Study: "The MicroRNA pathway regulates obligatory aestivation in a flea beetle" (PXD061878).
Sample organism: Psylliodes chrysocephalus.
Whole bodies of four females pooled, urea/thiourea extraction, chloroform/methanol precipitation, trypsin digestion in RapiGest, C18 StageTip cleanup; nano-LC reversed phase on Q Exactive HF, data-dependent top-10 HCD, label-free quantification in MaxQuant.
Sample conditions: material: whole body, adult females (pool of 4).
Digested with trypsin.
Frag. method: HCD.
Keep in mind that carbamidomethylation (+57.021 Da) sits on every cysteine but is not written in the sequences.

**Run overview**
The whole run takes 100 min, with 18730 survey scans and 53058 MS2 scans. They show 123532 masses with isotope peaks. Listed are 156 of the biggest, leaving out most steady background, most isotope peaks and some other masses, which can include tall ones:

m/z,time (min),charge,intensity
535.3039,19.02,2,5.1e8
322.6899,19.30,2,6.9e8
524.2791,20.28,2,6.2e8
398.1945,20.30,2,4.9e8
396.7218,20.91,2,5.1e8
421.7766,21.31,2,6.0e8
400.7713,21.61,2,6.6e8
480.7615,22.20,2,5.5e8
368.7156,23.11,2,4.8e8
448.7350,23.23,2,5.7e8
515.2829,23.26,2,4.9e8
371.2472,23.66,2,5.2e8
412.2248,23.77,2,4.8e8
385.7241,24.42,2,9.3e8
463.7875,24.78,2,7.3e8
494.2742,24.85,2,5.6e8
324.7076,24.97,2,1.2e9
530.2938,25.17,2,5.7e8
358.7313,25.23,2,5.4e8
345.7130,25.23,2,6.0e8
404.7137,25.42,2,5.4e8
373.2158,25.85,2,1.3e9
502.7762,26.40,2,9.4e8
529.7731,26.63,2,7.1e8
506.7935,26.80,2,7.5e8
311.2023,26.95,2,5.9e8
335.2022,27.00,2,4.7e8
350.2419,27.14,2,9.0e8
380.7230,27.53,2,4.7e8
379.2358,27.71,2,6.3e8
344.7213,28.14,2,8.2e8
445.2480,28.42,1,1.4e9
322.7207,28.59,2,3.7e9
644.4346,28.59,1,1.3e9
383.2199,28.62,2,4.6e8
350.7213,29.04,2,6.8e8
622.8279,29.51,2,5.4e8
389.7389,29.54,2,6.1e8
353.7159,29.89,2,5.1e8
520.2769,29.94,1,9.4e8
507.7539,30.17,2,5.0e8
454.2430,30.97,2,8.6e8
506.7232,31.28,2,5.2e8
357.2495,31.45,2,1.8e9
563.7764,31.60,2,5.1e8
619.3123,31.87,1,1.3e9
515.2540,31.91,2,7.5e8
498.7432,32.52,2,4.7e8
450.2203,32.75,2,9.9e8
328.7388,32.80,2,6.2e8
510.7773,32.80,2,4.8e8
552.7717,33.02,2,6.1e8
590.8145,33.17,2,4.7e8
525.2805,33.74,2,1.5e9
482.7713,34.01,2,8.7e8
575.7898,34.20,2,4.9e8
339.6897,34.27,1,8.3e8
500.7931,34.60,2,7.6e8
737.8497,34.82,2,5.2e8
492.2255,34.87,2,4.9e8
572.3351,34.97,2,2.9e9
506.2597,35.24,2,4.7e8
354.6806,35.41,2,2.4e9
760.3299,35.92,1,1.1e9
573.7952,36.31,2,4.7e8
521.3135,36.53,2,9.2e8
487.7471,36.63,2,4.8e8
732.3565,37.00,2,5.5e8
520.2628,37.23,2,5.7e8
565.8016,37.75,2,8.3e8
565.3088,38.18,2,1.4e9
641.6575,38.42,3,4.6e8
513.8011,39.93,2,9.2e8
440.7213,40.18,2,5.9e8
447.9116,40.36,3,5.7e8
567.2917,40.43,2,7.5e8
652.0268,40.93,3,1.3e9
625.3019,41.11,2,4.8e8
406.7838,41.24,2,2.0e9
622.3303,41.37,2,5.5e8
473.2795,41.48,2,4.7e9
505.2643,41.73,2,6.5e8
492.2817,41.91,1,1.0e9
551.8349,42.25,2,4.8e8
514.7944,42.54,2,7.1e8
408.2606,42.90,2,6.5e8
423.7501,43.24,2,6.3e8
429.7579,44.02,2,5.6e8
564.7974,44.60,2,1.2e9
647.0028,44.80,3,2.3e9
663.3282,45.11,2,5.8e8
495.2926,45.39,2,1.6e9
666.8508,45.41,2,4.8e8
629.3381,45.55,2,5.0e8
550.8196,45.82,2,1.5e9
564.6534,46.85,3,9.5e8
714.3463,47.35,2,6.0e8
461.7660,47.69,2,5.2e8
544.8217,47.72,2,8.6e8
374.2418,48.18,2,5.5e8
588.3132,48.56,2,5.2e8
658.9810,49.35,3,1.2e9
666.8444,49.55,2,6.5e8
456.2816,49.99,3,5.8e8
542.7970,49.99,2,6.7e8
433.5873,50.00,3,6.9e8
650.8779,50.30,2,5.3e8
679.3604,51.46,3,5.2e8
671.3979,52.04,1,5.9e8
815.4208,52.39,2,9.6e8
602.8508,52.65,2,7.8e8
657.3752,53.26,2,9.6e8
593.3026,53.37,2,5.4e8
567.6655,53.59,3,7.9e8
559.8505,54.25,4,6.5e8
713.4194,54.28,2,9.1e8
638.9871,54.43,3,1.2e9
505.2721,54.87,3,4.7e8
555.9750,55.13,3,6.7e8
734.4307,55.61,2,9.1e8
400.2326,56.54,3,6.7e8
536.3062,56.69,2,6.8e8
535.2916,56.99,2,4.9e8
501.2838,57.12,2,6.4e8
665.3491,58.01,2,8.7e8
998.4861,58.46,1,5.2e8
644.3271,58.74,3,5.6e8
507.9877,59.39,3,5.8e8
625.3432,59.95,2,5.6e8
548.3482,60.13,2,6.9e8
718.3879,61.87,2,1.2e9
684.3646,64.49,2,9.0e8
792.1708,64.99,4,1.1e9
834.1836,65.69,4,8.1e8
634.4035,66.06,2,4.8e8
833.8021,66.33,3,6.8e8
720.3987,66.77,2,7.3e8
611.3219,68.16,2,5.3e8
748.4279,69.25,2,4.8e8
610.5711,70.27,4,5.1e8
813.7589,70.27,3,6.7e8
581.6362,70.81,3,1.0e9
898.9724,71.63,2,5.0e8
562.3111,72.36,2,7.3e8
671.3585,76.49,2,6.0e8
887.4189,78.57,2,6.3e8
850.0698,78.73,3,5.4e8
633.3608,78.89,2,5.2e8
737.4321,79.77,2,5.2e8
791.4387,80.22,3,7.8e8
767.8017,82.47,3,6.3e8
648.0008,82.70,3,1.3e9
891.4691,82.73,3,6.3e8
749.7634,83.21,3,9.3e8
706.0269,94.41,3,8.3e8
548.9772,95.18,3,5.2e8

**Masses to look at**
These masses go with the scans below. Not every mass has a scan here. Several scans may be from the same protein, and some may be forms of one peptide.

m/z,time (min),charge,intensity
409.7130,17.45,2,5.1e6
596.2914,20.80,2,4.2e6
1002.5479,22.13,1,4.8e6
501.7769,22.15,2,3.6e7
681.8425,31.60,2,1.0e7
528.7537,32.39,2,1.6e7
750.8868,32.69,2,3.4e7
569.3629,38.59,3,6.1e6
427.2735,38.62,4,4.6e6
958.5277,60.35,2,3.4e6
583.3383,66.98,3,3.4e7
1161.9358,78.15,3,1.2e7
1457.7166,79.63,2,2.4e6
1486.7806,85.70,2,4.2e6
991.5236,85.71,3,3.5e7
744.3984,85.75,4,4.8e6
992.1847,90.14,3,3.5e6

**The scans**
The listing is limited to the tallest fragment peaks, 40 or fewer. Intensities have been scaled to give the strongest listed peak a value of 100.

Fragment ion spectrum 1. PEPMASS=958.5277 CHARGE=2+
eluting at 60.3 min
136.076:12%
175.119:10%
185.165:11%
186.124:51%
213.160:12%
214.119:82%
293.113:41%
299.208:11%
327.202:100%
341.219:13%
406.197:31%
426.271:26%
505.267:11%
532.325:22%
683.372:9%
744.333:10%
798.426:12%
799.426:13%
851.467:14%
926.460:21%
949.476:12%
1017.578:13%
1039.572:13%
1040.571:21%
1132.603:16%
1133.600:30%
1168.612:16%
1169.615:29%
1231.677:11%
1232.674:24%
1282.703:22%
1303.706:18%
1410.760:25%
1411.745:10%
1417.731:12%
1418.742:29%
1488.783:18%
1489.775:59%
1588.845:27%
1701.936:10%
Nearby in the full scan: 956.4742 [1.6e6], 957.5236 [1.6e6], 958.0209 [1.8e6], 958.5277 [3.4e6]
Peptide: NVLVADAVDAACVDLLKK isolated at M+2 - 90%
From: D-3-phosphoglycerate dehydrogenase (PSYICH_LOCUS5887, A0A9P0CTQ6)
Ions assigned:
1017.578	y9
1132.603	y10
1231.677	y11
1417.731	y13
1488.783	y14
214.119	b2
327.202	b3
426.271	b4
683.372	b7
186.124	a2
299.208	a3
1133.600	y10 M+1
1232.674	y11 M+1
1418.742	y13 M+1
1489.775	y14 M+1

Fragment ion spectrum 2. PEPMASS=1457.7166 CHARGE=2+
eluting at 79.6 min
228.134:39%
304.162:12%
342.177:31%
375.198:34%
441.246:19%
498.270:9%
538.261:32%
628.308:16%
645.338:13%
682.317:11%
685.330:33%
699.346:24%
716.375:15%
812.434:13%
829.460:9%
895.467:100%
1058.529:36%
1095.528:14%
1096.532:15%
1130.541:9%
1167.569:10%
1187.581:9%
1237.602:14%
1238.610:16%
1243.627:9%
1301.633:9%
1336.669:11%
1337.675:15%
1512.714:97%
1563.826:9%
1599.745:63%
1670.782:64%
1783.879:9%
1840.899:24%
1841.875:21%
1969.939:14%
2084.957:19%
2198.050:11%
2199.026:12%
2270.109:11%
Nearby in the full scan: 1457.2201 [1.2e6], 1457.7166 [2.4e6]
Peptide: NLNVGFALDEGIASPNNEYPIFYAER isolated at M+1 - 90%
From: N-acyl-aliphatic-L-amino acid amidohydrolase (PSYICH_LOCUS15695, A0A9P0DDZ4)
Ions assigned:
304.162	y2
375.198	y3
538.261	y4
685.330	y5
895.467	y7
1058.529	y8
1187.581	y9
1301.633	y10
1512.714	y12
1599.745	y13
1670.782	y14
1783.879	y15
1840.899	y16
1969.939	y17
2084.957	y18
2198.050	y19
228.134	b2
342.177	b3
441.246	b4
498.270	b5
645.338	b6
716.375	b7
829.460	b8
1130.541	b11
1243.627	b12
628.308	b6-NH3
699.346	b7-NH3
812.434	b8-NH3

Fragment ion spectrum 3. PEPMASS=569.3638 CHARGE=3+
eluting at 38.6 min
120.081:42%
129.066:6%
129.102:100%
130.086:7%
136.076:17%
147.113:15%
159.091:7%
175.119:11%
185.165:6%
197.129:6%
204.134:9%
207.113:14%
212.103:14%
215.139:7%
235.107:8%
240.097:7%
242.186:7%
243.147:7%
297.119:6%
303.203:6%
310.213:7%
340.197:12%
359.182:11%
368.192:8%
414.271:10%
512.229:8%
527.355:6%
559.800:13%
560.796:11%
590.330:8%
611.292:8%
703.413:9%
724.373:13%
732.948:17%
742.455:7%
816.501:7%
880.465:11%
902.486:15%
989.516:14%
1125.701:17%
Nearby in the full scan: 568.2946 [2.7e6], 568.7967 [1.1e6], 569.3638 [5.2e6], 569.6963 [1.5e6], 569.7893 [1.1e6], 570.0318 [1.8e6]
Peptide: IKPNKPIVIITWVGK - 99%
From: N-acyl-aliphatic-L-amino acid amidohydrolase (PSYICH_LOCUS15695, A0A9P0DDZ4)
Ions assigned:
147.113	y1
204.134	y2
303.203	y3
590.330	y5
703.413	y6
816.501	y7
1125.701	y10
732.948	y13^2+
242.186	b2
129.102	y1-H2O
130.086	y1-NH3
310.213	internal PIV
340.197	internal KPN
159.091	W immonium

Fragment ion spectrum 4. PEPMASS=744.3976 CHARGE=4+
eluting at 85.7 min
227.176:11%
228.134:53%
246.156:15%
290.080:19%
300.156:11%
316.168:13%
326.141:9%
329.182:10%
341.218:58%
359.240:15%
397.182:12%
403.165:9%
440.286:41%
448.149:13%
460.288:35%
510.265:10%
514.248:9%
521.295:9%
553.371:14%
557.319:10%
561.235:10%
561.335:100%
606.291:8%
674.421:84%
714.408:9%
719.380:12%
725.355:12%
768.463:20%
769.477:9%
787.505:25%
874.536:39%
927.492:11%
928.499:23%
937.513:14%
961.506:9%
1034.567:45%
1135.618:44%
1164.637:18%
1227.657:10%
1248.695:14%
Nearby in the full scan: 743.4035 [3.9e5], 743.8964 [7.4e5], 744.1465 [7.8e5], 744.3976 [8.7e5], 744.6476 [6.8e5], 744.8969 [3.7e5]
Peptide: NILVLNTPGGNAISACELTCSLITTLAR isolated at M+2 - 99%
From: D-3-phosphoglycerate dehydrogenase (PSYICH_LOCUS5887, A0A9P0CTQ6)
Ions assigned:
246.156	y2
359.240	y3
460.288	y4
561.335	y5
674.421	y6
787.505	y7
874.536	y8
1034.567	y9
1135.618	y10
1248.695	y11
228.134	b2
341.218	b3
440.286	b4
553.371	b5
768.463	b7
1164.637	b12
227.176	internal IL
290.080	internal CE
329.182	internal LNT
397.182	internal PGGNA
403.165	internal CEL
448.149	internal SACE
510.265	internal PGGNAI

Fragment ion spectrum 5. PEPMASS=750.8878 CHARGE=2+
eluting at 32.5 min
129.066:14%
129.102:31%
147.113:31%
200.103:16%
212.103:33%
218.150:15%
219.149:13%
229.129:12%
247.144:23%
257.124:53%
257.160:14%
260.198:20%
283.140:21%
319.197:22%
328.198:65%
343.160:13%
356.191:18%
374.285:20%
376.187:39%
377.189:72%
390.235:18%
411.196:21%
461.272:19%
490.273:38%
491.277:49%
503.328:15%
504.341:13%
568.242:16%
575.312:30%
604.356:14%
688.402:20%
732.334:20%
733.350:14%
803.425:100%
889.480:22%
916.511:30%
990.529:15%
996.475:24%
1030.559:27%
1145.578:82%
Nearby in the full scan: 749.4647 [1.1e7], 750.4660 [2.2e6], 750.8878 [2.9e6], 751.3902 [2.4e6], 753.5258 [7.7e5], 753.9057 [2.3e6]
Peptide: AGAGVDNIDINAATAK - 99%
From: D-3-phosphoglycerate dehydrogenase (PSYICH_LOCUS5887, A0A9P0CTQ6)
Ions assigned:
147.113	y1
218.150	y2
319.197	y3
390.235	y4
461.272	y5
575.312	y6
688.402	y7
803.425	y8
916.511	y9
1030.559	y10
1145.578	y11
129.066	b2
200.103	b3
257.124	b4
356.191	b5
129.102	y1-H2O
568.242	b7-NH3
229.129	a4
328.198	a5
343.160	internal DNI

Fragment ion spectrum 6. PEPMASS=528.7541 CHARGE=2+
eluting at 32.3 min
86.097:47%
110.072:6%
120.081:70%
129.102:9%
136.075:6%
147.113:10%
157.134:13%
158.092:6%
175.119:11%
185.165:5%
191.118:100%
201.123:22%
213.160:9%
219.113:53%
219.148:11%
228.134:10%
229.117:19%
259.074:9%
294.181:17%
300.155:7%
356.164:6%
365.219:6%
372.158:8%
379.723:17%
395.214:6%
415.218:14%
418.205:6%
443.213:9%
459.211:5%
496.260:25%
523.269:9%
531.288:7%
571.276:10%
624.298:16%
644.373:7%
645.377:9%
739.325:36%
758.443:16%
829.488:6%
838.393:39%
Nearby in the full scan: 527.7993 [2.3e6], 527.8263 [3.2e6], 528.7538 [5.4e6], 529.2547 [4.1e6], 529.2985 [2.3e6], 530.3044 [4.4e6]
Peptide: AFVDTNDFK - 99%
From: N-acyl-aliphatic-L-amino acid amidohydrolase (PSYICH_LOCUS15695, A0A9P0DDZ4)
Ions assigned:
147.113	y1
294.181	y2
624.298	y5
739.325	y6
838.393	y7
219.113	b2
129.102	y1-H2O
191.118	a2
120.081	F immonium

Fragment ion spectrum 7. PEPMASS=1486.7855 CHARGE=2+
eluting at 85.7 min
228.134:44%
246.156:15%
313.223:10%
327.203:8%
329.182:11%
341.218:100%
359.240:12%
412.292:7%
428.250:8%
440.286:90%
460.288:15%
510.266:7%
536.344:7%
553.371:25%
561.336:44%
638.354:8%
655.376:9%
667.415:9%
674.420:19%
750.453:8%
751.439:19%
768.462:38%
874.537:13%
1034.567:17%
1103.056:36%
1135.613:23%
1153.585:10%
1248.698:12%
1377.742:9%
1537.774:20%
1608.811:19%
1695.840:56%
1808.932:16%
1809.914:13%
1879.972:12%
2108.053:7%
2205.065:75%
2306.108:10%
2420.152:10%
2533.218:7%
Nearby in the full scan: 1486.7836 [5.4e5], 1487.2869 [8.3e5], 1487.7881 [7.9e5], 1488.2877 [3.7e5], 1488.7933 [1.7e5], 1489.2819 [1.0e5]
Peptide: NILVLNTPGGNAISACELTCSLITTLAR - 99%
From: D-3-phosphoglycerate dehydrogenase (PSYICH_LOCUS5887, A0A9P0CTQ6)
Ions assigned:
246.156	y2
359.240	y3
460.288	y4
561.336	y5
674.420	y6
874.537	y8
1034.567	y9
1135.613	y10
1248.698	y11
1377.742	y12
1537.774	y13
1608.811	y14
1695.840	y15
1808.932	y16
1879.972	y17
2108.053	y20
1103.056	y21^2+
1153.585	y22^2+
228.134	b2
341.218	b3
440.286	b4
553.371	b5
667.415	b6
768.462	b7
536.344	b5-NH3
750.453	b7-H2O
751.439	b7-NH3
313.223	a3
412.292	a4
327.203	internal VLN
329.182	internal LNT
428.250	internal VLNT
510.266	internal PGGNAI

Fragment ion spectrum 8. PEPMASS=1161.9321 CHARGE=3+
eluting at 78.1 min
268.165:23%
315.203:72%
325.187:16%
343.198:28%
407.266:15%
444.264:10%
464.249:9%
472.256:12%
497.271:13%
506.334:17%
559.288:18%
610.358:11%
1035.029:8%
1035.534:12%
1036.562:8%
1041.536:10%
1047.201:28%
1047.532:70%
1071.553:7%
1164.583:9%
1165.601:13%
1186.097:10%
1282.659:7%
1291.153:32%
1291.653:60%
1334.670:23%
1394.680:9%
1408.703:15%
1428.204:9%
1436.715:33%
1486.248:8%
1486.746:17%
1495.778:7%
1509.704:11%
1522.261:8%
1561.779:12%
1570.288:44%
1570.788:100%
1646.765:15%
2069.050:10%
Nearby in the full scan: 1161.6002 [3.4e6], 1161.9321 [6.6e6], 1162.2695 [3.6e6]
Peptide: TAGIPAVGFSPISNTPVLLHDNDESLNTDVFLK isolated at M+2 - 80%; alternatively TAGIPAVGFSPISN(deam)TPVLLHDNDESLNTDVFLK isolated at M+1 - 10%
From: N-acyl-aliphatic-L-amino acid amidohydrolase (PSYICH_LOCUS15695, A0A9P0DDZ4)
Ions assigned for the first candidate:
407.266	y3
506.334	y4
1036.562	y9
1165.601	y10
1394.680	y12
1509.704	y13
1646.765	y14
2069.050	y18
1035.029	y18^2+
1186.097	y21^2+
1291.153	y23^2+
1334.670	y24^2+
1436.715	y26^2+
1486.248	y27^2+
1570.288	y29^2+
343.198	b4
610.358	b7
1282.659	y23-NH3^2+
1428.204	y26-NH3^2+
1561.779	y29-NH3^2+
325.187	b4-H2O
1035.534	b21-H2O^2+
315.203	a4
268.165	internal GIP
472.256	internal PAVGF
559.288	internal PAVGFS
1291.653	y23^2+ M+1
1486.746	y27^2+ M+1
1570.788	y29^2+ M+1

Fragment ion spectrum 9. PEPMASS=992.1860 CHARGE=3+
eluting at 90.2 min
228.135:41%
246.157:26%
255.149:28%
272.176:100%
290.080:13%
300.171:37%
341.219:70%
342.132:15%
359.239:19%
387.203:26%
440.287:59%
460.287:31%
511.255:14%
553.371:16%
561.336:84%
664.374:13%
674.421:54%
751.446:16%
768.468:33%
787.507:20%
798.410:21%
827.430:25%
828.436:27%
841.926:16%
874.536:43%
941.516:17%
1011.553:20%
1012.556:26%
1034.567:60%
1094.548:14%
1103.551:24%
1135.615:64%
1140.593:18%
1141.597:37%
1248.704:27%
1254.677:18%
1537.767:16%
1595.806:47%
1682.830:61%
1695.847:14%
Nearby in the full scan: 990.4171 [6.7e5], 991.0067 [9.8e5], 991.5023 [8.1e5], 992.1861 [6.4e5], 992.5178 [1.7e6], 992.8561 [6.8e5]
Peptide: NILVLNTPGGN(deam)AISACELTCSLITTLAR isolated at M+1 - 85%; alternatively another sequence or form - 15%
From: D-3-phosphoglycerate dehydrogenase (PSYICH_LOCUS5887, A0A9P0CTQ6)
Ions assigned:
246.157	y2
359.239	y3
460.287	y4
561.336	y5
674.421	y6
787.507	y7
874.536	y8
1034.567	y9
1135.615	y10
1248.704	y11
1537.767	y13
1695.847	y15
1103.551	y21^2+
228.135	b2
341.219	b3
440.287	b4
553.371	b5
768.468	b7
1094.548	y21-H2O^2+
290.080	internal CE
511.255	internal PGGN(deam)AI

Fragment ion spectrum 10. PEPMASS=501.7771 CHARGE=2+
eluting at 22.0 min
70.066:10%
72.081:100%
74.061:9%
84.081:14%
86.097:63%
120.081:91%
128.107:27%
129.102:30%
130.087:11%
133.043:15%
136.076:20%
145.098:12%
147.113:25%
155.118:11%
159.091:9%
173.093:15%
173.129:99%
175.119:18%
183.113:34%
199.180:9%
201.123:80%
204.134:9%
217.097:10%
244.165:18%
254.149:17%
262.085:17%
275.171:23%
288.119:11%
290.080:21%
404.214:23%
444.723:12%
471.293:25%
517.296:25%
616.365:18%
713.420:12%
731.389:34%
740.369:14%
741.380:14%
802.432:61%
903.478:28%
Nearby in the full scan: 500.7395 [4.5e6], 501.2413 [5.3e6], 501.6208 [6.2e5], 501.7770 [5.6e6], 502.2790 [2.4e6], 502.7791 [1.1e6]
Peptide: VTADVIEAGK - 99%
From: D-3-phosphoglycerate dehydrogenase (PSYICH_LOCUS5887, A0A9P0CTQ6)
Ions assigned:
147.113	y1
204.134	y2
275.171	y3
404.214	y4
517.296	y5
616.365	y6
731.389	y7
802.432	y8
903.478	y9
201.123	b2
129.102	y1-H2O
130.087	y1-NH3
183.113	b2-H2O
254.149	b3-H2O
173.129	a2
244.165	a3
145.098	internal TA-CO
173.093	internal TA
288.119	internal TAD
72.081	V immonium
74.061	T immonium
84.081	K-NH3 immonium
86.097	L/I immonium

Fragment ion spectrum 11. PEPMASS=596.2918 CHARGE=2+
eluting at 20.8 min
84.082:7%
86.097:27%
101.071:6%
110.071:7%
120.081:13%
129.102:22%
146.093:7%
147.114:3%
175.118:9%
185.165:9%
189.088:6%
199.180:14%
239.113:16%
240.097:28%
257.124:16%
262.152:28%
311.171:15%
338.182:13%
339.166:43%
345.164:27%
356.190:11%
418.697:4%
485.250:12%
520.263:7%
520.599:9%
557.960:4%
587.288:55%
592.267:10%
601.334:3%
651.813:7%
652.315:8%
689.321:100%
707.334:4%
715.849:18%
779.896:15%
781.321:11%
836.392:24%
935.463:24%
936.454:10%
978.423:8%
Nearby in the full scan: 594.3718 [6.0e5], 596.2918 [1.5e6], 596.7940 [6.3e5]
Peptide: QQVFPGGTDSR - 99%
From: N-acyl-aliphatic-L-amino acid amidohydrolase (PSYICH_LOCUS15695, A0A9P0DDZ4)
Ions assigned:
175.118	y1
262.152	y2
592.267	y6
689.321	y7
345.164	y7^2+
836.392	y8
418.697	y8^2+
935.463	y9
257.124	b2
356.190	b3
239.113	b2-H2O
240.097	b2-NH3
338.182	b3-H2O
339.166	b3-NH3
485.250	b4-H2O
101.071	a1
587.288	precursor-H2O^2+
120.081	F immonium

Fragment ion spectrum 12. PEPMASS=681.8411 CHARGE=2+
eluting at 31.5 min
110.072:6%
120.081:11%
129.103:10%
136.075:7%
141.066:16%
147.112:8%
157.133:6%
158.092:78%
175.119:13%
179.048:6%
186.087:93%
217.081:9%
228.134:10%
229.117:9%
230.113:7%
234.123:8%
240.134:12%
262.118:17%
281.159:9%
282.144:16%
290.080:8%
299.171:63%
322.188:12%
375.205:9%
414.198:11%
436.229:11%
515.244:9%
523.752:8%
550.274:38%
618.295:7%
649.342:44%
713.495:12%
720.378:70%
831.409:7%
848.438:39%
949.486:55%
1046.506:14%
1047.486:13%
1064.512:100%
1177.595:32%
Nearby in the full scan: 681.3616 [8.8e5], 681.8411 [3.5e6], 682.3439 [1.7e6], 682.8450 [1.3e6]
Peptide: NALDTQAVNNFR - 99%
From: N-acyl-aliphatic-L-amino acid amidohydrolase (PSYICH_LOCUS15695, A0A9P0DDZ4)
Ions assigned:
175.119	y1
322.188	y2
436.229	y3
550.274	y4
649.342	y5
720.378	y6
848.438	y7
949.486	y8
1064.512	y9
1177.595	y10
186.087	b2
299.171	b3
414.198	b4
515.244	b5
831.409	y7-NH3
1046.506	y9-H2O
1047.486	y9-NH3
523.752	y9-H2O^2+
281.159	b3-H2O
282.144	b3-NH3
158.092	a2
217.081	internal DT
229.117	internal LD
230.113	internal TQ
234.123	internal NF-CO
262.118	internal NF
120.081	F immonium

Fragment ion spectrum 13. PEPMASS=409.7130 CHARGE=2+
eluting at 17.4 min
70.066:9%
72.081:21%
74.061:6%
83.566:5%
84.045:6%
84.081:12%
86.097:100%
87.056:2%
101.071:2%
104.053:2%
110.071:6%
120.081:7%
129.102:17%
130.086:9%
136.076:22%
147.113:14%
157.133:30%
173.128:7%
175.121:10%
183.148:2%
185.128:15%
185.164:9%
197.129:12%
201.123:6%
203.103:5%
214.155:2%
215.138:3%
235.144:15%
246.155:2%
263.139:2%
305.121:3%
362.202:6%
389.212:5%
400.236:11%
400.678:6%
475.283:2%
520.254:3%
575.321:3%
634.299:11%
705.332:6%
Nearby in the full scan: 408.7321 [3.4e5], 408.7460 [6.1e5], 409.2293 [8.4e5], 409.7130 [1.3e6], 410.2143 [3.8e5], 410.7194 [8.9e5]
Peptide: IANMVDR - 98%
From: N-acyl-aliphatic-L-amino acid amidohydrolase (PSYICH_LOCUS15695, A0A9P0DDZ4)
Ions assigned:
175.121	y1
389.212	y3
520.254	y4
634.299	y5
705.332	y6
185.128	b2
157.133	a2
72.081	V immonium
86.097	L/I immonium
87.056	N immonium
104.053	M immonium

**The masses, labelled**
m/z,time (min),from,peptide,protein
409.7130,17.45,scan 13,IANMVDR,N-acyl-aliphatic-L-amino acid amidohydrolase (A0A9P0DDZ4)
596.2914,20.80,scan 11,QQVFPGGTDSR,N-acyl-aliphatic-L-amino acid amidohydrolase (A0A9P0DDZ4)
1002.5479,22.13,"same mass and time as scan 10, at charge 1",VTADVIEAGK,D-3-phosphoglycerate dehydrogenase (A0A9P0CTQ6)
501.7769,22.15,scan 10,VTADVIEAGK,D-3-phosphoglycerate dehydrogenase (A0A9P0CTQ6)
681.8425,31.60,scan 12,NALDTQAVNNFR,N-acyl-aliphatic-L-amino acid amidohydrolase (A0A9P0DDZ4)
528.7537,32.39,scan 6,AFVDTNDFK,N-acyl-aliphatic-L-amino acid amidohydrolase (A0A9P0DDZ4)
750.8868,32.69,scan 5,AGAGVDNIDINAATAK,D-3-phosphoglycerate dehydrogenase (A0A9P0CTQ6)
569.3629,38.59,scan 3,IKPNKPIVIITWVGK,N-acyl-aliphatic-L-amino acid amidohydrolase (A0A9P0DDZ4)
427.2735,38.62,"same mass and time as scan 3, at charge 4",IKPNKPIVIITWVGK,N-acyl-aliphatic-L-amino acid amidohydrolase (A0A9P0DDZ4)
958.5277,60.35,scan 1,NVLVADAVDAACVDLLKK isolated at M+2,D-3-phosphoglycerate dehydrogenase (A0A9P0CTQ6)
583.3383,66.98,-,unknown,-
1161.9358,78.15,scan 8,TAGIPAVGFSPISNTPVLLHDNDESLNTDVFLK isolated at M+2 (uncertain),N-acyl-aliphatic-L-amino acid amidohydrolase (A0A9P0DDZ4)
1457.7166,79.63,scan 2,NLNVGFALDEGIASPNNEYPIFYAER isolated at M+1,N-acyl-aliphatic-L-amino acid amidohydrolase (A0A9P0DDZ4)
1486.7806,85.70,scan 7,NILVLNTPGGNAISACELTCSLITTLAR,D-3-phosphoglycerate dehydrogenase (A0A9P0CTQ6)
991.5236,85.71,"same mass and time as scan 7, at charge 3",NILVLNTPGGNAISACELTCSLITTLAR,D-3-phosphoglycerate dehydrogenase (A0A9P0CTQ6)
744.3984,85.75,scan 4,NILVLNTPGGNAISACELTCSLITTLAR isolated at M+2,D-3-phosphoglycerate dehydrogenase (A0A9P0CTQ6)
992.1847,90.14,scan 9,NILVLNTPGGN(deam)AISACELTCSLITTLAR isolated at M+1,D-3-phosphoglycerate dehydrogenase (A0A9P0CTQ6)

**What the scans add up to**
- Scans 1, 4, 5, 7, 9 and 10: 4 peptides of D-3-phosphoglycerate dehydrogenase (PSYICH_LOCUS5887, A0A9P0CTQ6). These scans cover residues 5-22, 56-65 and 73-116 of its 330 residues.
- Scans 2, 3, 6, 8, 11, 12 and 13: 7 peptides of N-acyl-aliphatic-L-amino acid amidohydrolase (PSYICH_LOCUS15695, A0A9P0DDZ4). These scans cover residues 10-21, 58-72, 161-195, 344-354, 358-390 and 402-408 of its 410 residues.